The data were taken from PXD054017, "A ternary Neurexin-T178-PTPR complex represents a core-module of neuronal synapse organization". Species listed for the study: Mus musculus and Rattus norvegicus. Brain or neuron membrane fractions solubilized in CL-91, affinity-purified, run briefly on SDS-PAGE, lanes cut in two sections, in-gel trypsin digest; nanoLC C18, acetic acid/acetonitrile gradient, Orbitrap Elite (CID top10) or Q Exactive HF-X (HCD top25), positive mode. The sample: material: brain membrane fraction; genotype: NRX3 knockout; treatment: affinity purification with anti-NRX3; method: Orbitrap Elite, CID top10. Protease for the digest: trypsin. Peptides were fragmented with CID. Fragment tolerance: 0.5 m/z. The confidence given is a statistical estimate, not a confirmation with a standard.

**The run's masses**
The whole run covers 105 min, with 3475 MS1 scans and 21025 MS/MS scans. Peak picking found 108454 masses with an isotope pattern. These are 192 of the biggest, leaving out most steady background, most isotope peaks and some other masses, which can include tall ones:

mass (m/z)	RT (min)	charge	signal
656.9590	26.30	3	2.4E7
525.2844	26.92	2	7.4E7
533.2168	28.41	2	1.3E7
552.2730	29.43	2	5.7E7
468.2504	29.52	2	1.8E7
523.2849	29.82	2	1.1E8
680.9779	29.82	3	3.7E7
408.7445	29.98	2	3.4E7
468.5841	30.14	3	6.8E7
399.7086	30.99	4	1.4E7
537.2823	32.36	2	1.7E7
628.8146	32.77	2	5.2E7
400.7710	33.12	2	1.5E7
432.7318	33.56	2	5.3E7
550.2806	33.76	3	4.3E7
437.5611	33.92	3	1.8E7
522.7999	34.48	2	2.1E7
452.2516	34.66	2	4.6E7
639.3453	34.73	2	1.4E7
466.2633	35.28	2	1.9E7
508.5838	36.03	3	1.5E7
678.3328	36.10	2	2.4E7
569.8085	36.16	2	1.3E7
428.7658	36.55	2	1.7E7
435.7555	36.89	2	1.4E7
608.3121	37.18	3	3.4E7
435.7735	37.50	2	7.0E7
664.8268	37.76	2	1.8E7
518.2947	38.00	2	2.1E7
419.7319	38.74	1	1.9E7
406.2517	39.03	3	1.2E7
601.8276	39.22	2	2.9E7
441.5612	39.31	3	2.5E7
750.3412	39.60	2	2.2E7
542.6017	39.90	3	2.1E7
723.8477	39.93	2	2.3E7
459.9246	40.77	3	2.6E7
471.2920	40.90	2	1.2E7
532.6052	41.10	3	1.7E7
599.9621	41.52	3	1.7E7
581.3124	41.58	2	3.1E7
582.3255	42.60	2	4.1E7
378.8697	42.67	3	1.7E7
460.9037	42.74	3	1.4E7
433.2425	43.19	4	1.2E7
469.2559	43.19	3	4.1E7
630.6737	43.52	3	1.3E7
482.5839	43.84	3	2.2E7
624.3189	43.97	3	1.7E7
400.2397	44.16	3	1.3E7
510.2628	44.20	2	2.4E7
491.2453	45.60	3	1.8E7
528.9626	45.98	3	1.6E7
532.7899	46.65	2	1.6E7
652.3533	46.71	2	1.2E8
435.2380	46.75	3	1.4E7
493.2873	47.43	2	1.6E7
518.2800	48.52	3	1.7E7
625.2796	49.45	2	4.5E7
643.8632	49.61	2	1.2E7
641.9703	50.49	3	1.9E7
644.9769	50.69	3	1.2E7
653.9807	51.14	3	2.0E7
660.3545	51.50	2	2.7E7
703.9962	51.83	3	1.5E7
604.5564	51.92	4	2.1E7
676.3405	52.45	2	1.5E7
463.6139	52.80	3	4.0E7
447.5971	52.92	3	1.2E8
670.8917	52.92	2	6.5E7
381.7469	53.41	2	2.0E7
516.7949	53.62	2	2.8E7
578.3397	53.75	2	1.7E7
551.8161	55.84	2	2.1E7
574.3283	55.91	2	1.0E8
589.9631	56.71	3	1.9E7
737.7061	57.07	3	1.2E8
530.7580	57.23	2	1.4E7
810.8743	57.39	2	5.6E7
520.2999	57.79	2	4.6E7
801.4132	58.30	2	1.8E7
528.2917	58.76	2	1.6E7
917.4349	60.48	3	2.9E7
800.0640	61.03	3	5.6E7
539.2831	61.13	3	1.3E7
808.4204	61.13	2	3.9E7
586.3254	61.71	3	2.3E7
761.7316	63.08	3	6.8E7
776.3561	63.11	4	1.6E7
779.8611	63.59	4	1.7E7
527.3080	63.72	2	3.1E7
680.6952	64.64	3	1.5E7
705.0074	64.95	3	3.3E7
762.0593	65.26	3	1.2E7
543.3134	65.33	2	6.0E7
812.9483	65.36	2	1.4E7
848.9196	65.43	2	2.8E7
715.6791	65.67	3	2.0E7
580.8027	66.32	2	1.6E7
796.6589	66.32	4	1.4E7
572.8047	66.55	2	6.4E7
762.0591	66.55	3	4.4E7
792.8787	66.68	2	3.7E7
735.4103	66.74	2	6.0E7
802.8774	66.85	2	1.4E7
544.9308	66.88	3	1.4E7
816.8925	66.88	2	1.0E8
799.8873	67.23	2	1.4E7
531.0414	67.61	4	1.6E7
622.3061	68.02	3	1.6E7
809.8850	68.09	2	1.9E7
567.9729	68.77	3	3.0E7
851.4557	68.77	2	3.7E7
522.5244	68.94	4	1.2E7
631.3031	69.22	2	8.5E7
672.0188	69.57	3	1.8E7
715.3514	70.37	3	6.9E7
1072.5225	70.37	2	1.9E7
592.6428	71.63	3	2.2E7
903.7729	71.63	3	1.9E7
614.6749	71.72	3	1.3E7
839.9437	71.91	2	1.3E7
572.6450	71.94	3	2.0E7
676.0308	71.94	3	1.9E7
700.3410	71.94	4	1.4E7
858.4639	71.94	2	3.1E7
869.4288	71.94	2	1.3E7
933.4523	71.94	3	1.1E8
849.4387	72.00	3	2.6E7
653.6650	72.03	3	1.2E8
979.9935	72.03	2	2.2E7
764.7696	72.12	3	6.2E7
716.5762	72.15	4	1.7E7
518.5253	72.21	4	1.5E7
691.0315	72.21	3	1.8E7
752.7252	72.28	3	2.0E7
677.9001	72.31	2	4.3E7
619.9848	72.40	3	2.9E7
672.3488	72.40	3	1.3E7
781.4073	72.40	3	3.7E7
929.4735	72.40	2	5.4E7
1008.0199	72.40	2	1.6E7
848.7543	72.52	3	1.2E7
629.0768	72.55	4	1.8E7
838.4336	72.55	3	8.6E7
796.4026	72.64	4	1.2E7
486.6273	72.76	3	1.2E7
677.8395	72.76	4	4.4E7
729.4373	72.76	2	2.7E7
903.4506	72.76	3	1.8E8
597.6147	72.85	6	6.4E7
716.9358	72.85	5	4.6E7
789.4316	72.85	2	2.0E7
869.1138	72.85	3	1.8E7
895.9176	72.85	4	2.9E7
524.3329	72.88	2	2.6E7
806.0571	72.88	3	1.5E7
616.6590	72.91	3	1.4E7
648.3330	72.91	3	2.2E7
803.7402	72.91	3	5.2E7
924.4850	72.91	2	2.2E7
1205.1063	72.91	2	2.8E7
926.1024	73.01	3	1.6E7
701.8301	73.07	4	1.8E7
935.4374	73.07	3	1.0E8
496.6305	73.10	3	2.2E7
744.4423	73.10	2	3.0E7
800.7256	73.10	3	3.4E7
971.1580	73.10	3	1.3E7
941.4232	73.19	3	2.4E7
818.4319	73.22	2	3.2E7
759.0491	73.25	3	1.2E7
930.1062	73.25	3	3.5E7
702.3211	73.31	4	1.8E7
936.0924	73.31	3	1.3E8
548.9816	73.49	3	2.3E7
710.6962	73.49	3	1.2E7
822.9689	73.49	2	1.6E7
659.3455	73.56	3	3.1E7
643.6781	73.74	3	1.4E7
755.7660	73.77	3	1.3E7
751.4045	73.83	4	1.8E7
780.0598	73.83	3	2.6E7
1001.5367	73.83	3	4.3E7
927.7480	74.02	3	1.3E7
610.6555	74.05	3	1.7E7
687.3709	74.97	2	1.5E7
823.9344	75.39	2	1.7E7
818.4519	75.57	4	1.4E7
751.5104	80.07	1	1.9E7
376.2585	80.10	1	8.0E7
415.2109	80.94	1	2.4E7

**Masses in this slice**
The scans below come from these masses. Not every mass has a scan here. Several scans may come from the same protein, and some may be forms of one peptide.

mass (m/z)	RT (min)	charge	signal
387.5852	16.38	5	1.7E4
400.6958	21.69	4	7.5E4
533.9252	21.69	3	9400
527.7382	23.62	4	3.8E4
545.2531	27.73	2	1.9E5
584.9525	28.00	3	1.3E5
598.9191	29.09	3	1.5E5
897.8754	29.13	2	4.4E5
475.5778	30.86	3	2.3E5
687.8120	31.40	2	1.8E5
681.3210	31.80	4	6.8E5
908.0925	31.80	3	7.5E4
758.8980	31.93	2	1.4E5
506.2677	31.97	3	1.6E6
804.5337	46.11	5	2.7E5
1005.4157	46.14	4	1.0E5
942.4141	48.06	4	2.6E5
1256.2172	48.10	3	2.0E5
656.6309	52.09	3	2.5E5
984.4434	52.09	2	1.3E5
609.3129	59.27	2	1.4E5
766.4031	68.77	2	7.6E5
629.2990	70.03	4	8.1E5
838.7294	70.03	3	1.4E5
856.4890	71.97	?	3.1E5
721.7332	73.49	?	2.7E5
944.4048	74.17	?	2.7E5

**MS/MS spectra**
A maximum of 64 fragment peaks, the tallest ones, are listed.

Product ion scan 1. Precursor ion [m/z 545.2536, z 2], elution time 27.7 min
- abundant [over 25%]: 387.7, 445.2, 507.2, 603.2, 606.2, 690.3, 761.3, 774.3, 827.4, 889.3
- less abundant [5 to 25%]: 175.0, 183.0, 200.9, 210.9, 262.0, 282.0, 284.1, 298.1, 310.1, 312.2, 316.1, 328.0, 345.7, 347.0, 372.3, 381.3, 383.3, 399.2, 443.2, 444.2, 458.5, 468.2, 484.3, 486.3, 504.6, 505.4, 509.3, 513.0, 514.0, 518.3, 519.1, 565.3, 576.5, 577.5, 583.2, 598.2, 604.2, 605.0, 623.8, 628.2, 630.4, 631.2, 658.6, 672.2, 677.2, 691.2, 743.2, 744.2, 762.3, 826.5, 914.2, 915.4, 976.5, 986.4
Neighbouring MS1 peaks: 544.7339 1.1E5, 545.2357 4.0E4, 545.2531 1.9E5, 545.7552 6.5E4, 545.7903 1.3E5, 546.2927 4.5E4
Proposed sequence: LSDPAVC[Carbamidomethyl]GDR - 99%
Source protein: Syntaphilin (Snph, Q80U23, Mus musculus)
Annotated peaks: 175.0 = y1 | 298.1 = b3-H2O | 316.1 = b3 | 347.0 = y3 | 387.7 = y7^2 | 445.2 = y8^2 | 507.2 = y4 | 565.3 = b6-H2O | 583.2 = b6 | 606.2 = y5 | 677.2 = y6 | 743.2 = b7 | 744.2 = b7+i | 774.3 = y7 | 889.3 = y8 | 915.4 = b9 | 976.5 = y9

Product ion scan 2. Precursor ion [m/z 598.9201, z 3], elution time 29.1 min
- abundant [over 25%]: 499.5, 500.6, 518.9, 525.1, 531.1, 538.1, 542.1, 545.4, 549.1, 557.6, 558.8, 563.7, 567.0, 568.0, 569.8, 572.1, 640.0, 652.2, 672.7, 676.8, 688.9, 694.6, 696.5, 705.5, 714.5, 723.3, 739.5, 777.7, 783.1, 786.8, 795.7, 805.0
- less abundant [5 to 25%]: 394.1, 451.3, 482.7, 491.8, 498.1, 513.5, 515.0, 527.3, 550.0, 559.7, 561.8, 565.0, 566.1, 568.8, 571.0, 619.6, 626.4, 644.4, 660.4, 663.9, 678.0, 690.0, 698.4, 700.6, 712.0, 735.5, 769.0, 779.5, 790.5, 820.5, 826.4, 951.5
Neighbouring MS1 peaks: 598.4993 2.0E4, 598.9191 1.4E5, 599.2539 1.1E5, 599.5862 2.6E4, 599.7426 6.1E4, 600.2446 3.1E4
Proposed sequence: DAYGTSSLSSSSNSGSC[Carbamidomethyl]K - 99%
Source protein: Syntaphilin (Snph, Q80U23, Mus musculus)
Annotated peaks: 394.1 = y3 | 451.3 = y4 | 538.1 = y5 | 557.6 = y11^2 | 572.1 = b12^2 | 644.4 = y13^2 | 652.2 = y6 | 723.3 = y15^2 | 739.5 = y7 | 805.0 = y16^2 | 826.4 = y8

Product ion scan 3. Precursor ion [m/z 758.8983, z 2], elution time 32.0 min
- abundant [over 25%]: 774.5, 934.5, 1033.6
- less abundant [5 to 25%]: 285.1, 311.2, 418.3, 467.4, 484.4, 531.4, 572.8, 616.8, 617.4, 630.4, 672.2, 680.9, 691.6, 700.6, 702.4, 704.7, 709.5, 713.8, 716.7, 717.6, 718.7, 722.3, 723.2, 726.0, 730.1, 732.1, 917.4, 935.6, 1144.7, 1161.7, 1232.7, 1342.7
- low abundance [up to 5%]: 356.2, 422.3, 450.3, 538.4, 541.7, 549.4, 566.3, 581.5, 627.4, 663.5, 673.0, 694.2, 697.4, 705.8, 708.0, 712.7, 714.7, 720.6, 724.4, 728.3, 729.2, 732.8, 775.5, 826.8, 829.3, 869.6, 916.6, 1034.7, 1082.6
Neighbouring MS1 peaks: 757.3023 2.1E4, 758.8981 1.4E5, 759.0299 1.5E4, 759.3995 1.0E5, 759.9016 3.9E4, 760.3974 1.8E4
Proposed sequence: VGQAQVC[Carbamidomethyl]GSVLKDR - 99%
Source protein: Syntaphilin (Snph, Q80U23, Mus musculus)
Annotated peaks: 285.1 = b3 | 356.2 = b4 | 418.3 = y3 | 484.4 = b5 | 531.4 = y4 | 566.3 = b6-NH3 | 581.5 = y10^2 | 616.8 = y11^2 | 630.4 = y5 | 680.9 = y12^2 | 709.5 = y13^2 | 717.6 = y6 | 774.5 = y7 | 775.5 = y7+i | 916.6 = y8-H2O | 917.4 = y8-NH3 | 934.5 = y8 | 935.6 = y8+i | 1033.6 = y9 | 1034.7 = y9+i | 1082.6 = b11-NH3 | 1144.7 = y10-NH3 | 1161.7 = y10 | 1232.7 = y11 | 1342.7 = b13

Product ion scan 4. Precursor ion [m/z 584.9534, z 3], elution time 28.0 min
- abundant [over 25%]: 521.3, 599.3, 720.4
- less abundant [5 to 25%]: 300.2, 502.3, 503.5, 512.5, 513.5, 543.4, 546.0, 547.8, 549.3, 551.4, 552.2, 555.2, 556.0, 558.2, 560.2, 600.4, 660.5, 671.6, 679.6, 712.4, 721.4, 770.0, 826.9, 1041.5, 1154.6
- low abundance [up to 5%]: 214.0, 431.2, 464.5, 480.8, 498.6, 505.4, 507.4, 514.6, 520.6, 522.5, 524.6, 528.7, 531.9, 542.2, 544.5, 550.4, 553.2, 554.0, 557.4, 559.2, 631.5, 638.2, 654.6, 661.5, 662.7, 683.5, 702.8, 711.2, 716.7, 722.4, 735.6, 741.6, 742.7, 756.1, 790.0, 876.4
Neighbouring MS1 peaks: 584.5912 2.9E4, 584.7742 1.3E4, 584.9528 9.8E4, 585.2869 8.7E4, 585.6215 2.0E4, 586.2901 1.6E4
Proposed sequence: IHSGVGSC[Carbamidomethyl]ENIPAQQR - 99%
Source protein: Kinase suppressor of Ras 2 (Ksr2, Q3UVC0, Mus musculus)
Annotated peaks: 300.2 = y5^2 | 431.2 = y3 | 502.3 = y4 | 512.5 = b10-H2O^2 | 521.3 = b10^2 | 551.4 = b6 | 558.2 = y9^2 | 599.3 = y5 | 600.4 = y5+i | 679.6 = y12^2 | 712.4 = y6 | 790.0 = b15^2 | 1041.5 = b10 | 1154.6 = b11

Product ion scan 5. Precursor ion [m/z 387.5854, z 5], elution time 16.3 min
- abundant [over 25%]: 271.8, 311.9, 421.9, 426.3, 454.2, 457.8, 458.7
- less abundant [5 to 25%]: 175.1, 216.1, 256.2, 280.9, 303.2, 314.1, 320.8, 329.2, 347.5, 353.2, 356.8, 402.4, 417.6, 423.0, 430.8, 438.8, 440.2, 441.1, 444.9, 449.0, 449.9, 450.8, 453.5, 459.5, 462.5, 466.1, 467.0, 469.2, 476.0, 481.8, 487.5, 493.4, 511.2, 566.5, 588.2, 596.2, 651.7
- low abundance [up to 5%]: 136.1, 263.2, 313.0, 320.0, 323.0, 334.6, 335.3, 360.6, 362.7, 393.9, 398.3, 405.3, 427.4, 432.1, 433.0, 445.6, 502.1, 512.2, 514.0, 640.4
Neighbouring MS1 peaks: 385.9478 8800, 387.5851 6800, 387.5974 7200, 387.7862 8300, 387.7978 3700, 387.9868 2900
Proposed sequence: SQQLQHHGSQYEAQHR - 99%
Source protein: Suppressor of tumorigenicity 7 protein (St7, Q99M96, Mus musculus)
Annotated peaks: 136.1 = immonium Y | 175.1 = y1 | 216.1 = b2 | 256.2 = y4^2 | 311.9 = y2 | 402.4 = y6^2 | 440.2 = y3 | 449.9 = b8-H2O^2 | 458.7 = b8^2 | 466.1 = y7^2 | 511.2 = y4 | 512.2 = y4+i | 566.5 = b10^2 | 640.4 = y5

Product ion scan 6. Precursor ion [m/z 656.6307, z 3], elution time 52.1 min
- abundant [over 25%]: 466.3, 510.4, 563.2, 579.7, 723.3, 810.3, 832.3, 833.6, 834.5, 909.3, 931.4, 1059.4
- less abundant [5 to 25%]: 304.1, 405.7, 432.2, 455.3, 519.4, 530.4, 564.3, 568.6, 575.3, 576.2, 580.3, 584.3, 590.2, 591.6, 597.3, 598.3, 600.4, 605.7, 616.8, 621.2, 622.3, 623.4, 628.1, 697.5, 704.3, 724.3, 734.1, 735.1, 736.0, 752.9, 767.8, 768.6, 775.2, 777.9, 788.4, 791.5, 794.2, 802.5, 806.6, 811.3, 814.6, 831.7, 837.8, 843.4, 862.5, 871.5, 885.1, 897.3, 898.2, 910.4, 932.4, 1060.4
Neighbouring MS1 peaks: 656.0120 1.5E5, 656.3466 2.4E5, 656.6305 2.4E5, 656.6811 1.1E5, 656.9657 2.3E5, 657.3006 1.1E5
Proposed sequence: LLC[Carbamidomethyl]GMEAGVQVSC[Carbamidomethyl]MQER - 99%
Source protein: Syntaphilin (Snph, Q80U23, Mus musculus)
Annotated peaks: 304.1 = y2 | 405.7 = y6^2 | 432.2 = y3 | 455.3 = y7^2 | 466.3 = b9^2 | 519.4 = y8^2 | 530.4 = b10^2 | 563.2 = y4 | 564.3 = y4+i | 575.3 = b5 | 579.7 = b11^2 | 597.3 = y10^2 | 623.4 = b12^2 | 697.5 = y12^2 | 704.3 = b6 | 723.3 = y5 | 724.3 = y5+i | 791.5 = y14^2 | 810.3 = y6 | 811.3 = y6+i | 832.3 = b8 | 871.5 = y15^2 | 897.3 = b16^2 | 909.3 = y7 | 910.4 = y7+i | 931.4 = b9 | 932.4 = b9+i | 1059.4 = b10 | 1060.4 = b10+i

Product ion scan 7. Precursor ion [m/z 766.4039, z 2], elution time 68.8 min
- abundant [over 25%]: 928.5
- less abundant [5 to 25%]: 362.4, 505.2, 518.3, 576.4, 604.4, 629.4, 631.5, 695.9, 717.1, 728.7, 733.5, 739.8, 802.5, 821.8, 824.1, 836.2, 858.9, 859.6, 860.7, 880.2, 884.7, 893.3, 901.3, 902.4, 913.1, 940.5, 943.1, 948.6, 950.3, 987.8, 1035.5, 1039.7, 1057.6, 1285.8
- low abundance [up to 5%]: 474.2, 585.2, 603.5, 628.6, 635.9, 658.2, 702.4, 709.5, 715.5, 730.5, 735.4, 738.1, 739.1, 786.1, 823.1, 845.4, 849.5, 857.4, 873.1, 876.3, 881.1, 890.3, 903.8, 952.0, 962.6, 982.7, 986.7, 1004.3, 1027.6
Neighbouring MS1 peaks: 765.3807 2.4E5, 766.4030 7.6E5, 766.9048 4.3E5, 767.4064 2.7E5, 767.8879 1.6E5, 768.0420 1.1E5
Proposed sequence: no peptide assigned

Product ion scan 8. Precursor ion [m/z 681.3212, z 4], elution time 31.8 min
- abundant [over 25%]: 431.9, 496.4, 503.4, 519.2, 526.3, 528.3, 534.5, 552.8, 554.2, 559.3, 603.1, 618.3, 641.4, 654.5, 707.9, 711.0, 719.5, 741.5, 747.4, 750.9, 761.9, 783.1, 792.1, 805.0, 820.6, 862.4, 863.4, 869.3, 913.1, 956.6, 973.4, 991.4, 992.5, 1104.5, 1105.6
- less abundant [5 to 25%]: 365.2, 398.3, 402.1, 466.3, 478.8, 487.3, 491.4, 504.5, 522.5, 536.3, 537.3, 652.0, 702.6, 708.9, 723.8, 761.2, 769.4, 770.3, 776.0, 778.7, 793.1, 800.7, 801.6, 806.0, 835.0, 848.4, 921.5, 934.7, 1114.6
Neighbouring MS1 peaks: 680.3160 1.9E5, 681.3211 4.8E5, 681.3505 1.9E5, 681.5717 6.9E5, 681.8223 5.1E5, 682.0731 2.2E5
Proposed sequence: HQVTYTAGDTPMNTESGEAIQSEKK - 99%
Source protein: Zinc finger protein 772 (Zfp772, A0A0G2KAA5, Rattus norvegicus)
Annotated peaks: 365.2 = b3 | 466.3 = b4 | 487.3 = b9^2 | 491.4 = y4 | 652.0 = b12^2 | 711.0 = y13^2 | 801.6 = b7 | 973.4 = b9

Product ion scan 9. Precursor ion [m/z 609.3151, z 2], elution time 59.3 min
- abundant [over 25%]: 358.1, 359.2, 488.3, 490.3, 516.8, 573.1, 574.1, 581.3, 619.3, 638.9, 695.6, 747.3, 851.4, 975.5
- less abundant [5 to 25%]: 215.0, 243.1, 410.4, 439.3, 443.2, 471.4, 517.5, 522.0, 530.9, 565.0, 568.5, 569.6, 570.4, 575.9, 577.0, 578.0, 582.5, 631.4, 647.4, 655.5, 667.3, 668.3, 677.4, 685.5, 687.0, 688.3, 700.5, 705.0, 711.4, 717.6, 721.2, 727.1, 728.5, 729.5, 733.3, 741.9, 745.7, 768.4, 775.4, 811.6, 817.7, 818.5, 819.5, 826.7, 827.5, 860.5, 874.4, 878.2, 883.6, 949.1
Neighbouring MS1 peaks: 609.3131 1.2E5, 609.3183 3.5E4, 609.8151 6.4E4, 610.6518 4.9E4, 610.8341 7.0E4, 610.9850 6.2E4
Proposed sequence: LEDLQEMLAR - 99%
Source protein: Kalirin (Kalrn, A2CG49, Mus musculus)
Annotated peaks: 215.0 = a2 | 243.1 = b2 | 358.1 = b3 | 359.2 = y3 | 443.2 = a4 | 471.4 = b4 | 488.3 = y8^2 | 490.3 = y4 | 581.3 = b5-H2O | 619.3 = y5 | 728.5 = b6 | 747.3 = y6 | 860.5 = y7 | 975.5 = y8

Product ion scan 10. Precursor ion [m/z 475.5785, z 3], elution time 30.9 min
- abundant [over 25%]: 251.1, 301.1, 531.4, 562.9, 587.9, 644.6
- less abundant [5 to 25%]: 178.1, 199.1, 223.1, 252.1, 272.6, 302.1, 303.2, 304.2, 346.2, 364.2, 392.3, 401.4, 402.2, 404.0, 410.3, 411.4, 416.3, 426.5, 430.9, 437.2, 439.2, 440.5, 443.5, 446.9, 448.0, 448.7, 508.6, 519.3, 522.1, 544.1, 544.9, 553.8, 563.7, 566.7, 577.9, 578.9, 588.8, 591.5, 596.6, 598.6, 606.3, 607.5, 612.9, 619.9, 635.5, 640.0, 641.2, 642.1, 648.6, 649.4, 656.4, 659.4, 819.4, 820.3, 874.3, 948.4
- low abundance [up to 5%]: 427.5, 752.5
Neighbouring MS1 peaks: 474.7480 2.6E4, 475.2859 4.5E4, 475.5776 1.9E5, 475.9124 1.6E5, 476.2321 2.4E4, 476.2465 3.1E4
Proposed sequence: HLLLEC[Carbamidomethyl]DKDGPK - 99%
Source protein: NACHT and WD repeat domain-containing protein 2 (Nwd2, Q6P5U7, Mus musculus)
Annotated peaks: 223.1 = a2 | 251.1 = b2 | 301.1 = y3 | 346.2 = b3-H2O | 364.2 = b3 | 401.4 = y7-H2O^2 | 410.3 = y7^2 | 531.4 = y9^2 | 553.8 = b9-H2O^2 | 562.9 = b9^2 | 587.9 = y10^2 | 591.5 = b10^2 | 606.3 = b5 | 607.5 = b5+i | 640.0 = b11^2 | 644.6 = y11^2 | 659.4 = y6 | 819.4 = y7 | 820.3 = y7+i | 948.4 = y8

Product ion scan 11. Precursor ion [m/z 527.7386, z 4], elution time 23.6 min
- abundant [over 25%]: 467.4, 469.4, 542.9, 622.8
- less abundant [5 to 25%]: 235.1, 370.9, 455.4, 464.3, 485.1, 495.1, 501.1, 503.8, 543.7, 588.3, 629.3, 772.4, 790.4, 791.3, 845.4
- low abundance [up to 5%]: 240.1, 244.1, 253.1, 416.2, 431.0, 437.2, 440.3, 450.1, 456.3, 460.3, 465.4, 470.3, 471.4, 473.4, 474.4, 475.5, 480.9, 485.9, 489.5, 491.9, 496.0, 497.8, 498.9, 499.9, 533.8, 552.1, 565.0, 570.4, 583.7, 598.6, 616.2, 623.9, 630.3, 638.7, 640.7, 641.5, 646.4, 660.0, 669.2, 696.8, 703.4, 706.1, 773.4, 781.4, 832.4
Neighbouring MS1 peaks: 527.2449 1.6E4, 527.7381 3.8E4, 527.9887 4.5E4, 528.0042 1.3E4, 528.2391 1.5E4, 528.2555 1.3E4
Proposed sequence: [Gln->pyro-Glu]-QKSEGGVYHDPHSDDGTAPK - 99%
Source protein: Cyclin-dependent kinase-like 5 (Cdkl5, Q3UTQ8, Mus musculus)
Annotated peaks: 240.1 = b2 | 244.1 = y2 | 416.2 = y4 | 464.3 = y9^2 | 469.4 = b13^3 | 473.4 = y5 | 503.8 = y10-H2O^2 | 542.9 = b10^2 | 588.3 = y6 | 669.2 = b7 | 790.4 = y8 | 791.3 = y8+i | 832.4 = b8

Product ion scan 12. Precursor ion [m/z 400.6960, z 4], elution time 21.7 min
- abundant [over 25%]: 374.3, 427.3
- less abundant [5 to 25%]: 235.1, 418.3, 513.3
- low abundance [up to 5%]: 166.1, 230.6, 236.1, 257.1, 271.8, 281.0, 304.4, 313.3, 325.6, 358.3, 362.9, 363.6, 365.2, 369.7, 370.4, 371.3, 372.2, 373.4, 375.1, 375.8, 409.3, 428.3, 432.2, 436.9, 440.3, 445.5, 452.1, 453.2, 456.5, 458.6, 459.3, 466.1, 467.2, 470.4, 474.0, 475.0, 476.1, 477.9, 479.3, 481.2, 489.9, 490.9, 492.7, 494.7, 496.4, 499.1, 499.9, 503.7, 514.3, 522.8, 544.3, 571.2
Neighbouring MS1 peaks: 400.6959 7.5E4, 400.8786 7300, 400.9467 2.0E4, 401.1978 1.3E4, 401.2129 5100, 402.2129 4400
Proposed sequence: DRHSELDPHPSGPR - 99%
Source protein: Syntaphilin (Snph, Q80U23, Mus musculus)
Annotated peaks: 313.3 = b5^2 | 374.3 = y7^2 | 409.3 = b3 | 427.3 = b7^2 | 513.3 = y5 | 514.3 = y5+i

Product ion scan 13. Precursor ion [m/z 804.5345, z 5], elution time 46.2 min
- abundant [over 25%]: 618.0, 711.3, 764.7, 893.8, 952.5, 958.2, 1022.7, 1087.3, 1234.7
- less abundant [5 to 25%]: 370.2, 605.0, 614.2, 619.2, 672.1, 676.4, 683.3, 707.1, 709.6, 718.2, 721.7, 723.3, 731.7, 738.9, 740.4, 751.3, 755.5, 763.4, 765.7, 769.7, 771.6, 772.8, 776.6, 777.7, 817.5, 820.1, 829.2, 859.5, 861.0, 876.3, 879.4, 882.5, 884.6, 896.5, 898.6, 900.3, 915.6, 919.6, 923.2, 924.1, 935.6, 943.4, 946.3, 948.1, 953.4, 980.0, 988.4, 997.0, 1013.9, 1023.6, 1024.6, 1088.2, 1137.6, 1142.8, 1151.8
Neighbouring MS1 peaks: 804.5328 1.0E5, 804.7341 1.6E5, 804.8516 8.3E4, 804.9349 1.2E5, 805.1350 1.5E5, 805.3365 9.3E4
Proposed sequence: NVMYLHQEGEEEEEEEEEEEDGEEIEQEHEGKK - 90%
Source protein: SPRY domain containing 3 (Spryd3, E9Q9B3, Mus musculus)
Annotated peaks: 707.1 = y12^2 | 740.4 = b6-H2O | 764.7 = y13^2 | 859.5 = b14^2 | 893.8 = y15^2 | 924.1 = b15^2 | 958.2 = y16^2 | 988.4 = b16^2 | 1022.7 = y17^2 | 1087.3 = y18^2 | 1151.8 = y19^2

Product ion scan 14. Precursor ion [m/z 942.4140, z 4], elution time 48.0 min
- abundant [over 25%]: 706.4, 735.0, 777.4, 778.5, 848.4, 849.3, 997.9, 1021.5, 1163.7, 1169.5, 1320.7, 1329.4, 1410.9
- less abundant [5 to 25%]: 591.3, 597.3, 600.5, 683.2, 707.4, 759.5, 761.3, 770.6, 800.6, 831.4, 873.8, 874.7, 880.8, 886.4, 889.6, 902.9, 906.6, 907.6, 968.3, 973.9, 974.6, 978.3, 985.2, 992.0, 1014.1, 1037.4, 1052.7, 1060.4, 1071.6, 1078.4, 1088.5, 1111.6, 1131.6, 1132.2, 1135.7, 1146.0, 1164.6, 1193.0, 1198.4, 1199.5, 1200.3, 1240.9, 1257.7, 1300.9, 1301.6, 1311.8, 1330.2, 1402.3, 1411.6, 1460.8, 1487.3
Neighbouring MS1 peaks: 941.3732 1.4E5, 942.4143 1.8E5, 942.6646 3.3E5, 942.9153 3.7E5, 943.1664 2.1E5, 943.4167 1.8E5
Proposed sequence: LSDPAVC[Carbamidomethyl]GDRQPGDPSNTSAEDGADSGYVAADDTLSR - 90%
Source protein: Syntaphilin (Snph, Q80U23, Mus musculus)
Annotated peaks: 591.3 = y5 | 600.5 = b11^2 | 706.4 = y6 | 707.4 = y6+i | 735.0 = b14^2 | 777.4 = y7 | 778.5 = y7+i | 831.4 = y8-NH3 | 848.4 = y8 | 849.3 = y8+i | 978.3 = b19^2 | 992.0 = y20-H2O^2 | 1071.6 = b10 | 1135.7 = b22^2 | 1163.7 = b23^2 | 1199.5 = b11 or b24^2 | 1329.4 = b27^2 | 1410.9 = b28^2

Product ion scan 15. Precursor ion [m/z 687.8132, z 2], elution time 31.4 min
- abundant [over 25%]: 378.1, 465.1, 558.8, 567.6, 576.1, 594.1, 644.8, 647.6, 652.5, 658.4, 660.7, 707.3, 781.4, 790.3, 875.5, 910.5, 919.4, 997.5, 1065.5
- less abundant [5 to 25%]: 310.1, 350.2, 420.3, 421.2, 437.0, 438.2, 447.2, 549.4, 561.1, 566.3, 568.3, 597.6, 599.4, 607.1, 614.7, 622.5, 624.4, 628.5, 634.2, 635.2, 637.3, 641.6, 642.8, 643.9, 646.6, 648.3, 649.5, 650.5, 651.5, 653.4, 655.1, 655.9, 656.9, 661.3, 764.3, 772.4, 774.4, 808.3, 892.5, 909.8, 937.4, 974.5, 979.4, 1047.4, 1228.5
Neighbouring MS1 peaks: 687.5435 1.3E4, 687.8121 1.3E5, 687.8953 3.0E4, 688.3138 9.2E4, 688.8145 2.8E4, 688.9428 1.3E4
Proposed sequence: [Gln->pyro-Glu]-QEHSELTEQYK - 99%
Source protein: Calcium-binding and coiled-coil domain-containing protein 1 (Calcoco1, Q8CGU1, Mus musculus)
Annotated peaks: 310.1 = y2 | 350.2 = a3 | 378.1 = b3 | 420.3 = y3-H2O | 421.2 = y3-NH3 | 438.2 = y3 | 465.1 = b4 | 594.1 = b5 | 707.3 = b6 | 781.4 = y6 | 790.3 = b7-H2O | 808.3 = b7 | 910.5 = y7 | 919.4 = b8-H2O | 937.4 = b8 | 997.5 = y8 | 1047.4 = b9-H2O | 1065.5 = b9 | 1228.5 = b10

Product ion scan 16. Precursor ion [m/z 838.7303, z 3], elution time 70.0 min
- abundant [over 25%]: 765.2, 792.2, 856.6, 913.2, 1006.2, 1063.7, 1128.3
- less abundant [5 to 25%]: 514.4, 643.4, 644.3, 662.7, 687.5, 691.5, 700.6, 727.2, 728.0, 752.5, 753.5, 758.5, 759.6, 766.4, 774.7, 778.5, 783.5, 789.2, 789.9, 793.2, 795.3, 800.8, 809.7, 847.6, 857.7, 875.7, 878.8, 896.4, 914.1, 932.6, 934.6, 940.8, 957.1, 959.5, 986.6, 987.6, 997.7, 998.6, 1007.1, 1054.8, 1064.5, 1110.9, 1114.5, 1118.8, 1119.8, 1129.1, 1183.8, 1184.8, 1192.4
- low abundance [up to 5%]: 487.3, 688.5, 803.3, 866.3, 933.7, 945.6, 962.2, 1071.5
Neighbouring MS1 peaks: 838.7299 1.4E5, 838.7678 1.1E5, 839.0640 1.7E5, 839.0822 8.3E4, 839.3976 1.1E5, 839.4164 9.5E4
Proposed sequence: MQEDWIEEEC[Carbamidomethyl]HRVEAQLALK - 99%
Source protein: Syntaphilin (Snph, Q80U23, Mus musculus)
Annotated peaks: 643.4 = y6 | 752.5 = y18^3 or b18^3 | 792.2 = y13^2 | 795.3 = y19^3 | 803.3 = b6 | 856.6 = y14^2 | 913.2 = y15^2 | 932.6 = b7 | 1006.2 = y16^2 | 1063.7 = y17^2 | 1128.3 = y18^2 or b18^2 | 1184.8 = b19^2

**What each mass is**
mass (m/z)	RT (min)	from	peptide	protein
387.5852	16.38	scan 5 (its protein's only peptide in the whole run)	SQQLQHHGSQYEAQHR	St7 (rests on one peptide)
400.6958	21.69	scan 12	DRHSELDPHPSGPR	Snph
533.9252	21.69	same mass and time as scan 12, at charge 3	DRHSELDPHPSGPR	Snph
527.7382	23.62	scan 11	[Gln->pyro-Glu]-QKSEGGVYHDPHSDDGTAPK	Cdkl5
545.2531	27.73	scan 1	LSDPAVC[Carbamidomethyl]GDR	Snph
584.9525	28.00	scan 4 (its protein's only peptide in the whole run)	IHSGVGSC[Carbamidomethyl]ENIPAQQR	Ksr2 (rests on one peptide)
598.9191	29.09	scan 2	DAYGTSSLSSSSNSGSC[Carbamidomethyl]K	Snph
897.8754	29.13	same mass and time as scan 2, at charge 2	DAYGTSSLSSSSNSGSC[Carbamidomethyl]K	Snph
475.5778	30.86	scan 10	HLLLEC[Carbamidomethyl]DKDGPK	Nwd2
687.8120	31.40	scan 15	[Gln->pyro-Glu]-QEHSELTEQYK	Calcoco1
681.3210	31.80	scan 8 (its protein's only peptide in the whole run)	HQVTYTAGDTPMNTESGEAIQSEKK	Zfp772 (rests on one peptide)
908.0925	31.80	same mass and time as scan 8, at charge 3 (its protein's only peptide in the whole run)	HQVTYTAGDTPMNTESGEAIQSEKK	Zfp772 (rests on one peptide)
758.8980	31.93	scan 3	VGQAQVC[Carbamidomethyl]GSVLKDR	Snph
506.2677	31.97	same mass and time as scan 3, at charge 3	VGQAQVC[Carbamidomethyl]GSVLKDR	Snph
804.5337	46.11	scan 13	NVMYLHQEGEEEEEEEEEEEDGEEIEQEHEGKK	Spryd3
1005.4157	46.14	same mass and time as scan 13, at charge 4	NVMYLHQEGEEEEEEEEEEEDGEEIEQEHEGKK	Spryd3
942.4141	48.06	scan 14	LSDPAVC[Carbamidomethyl]GDRQPGDPSNTSAEDGADSGYVAADDTLSR	Snph
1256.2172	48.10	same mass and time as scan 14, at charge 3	LSDPAVC[Carbamidomethyl]GDRQPGDPSNTSAEDGADSGYVAADDTLSR	Snph
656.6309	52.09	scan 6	LLC[Carbamidomethyl]GMEAGVQVSC[Carbamidomethyl]MQER	Snph
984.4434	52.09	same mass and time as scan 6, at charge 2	LLC[Carbamidomethyl]GMEAGVQVSC[Carbamidomethyl]MQER	Snph
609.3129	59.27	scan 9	LEDLQEMLAR	Kalrn
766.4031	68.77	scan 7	unlabelled	-
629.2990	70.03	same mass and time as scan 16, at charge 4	MQEDWIEEEC[Carbamidomethyl]HRVEAQLALK	Snph
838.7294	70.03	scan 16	MQEDWIEEEC[Carbamidomethyl]HRVEAQLALK	Snph
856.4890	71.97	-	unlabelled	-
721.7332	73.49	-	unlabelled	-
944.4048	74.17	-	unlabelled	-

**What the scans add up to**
- Scans 1, 2, 3, 6, 12, 14 and 16: 7 peptides of Syntaphilin (Snph, Q80U23, Mus musculus). These scans cover residues 27-44, 117-136, 218-254, 296-312 and 332-357 of its 495 residues.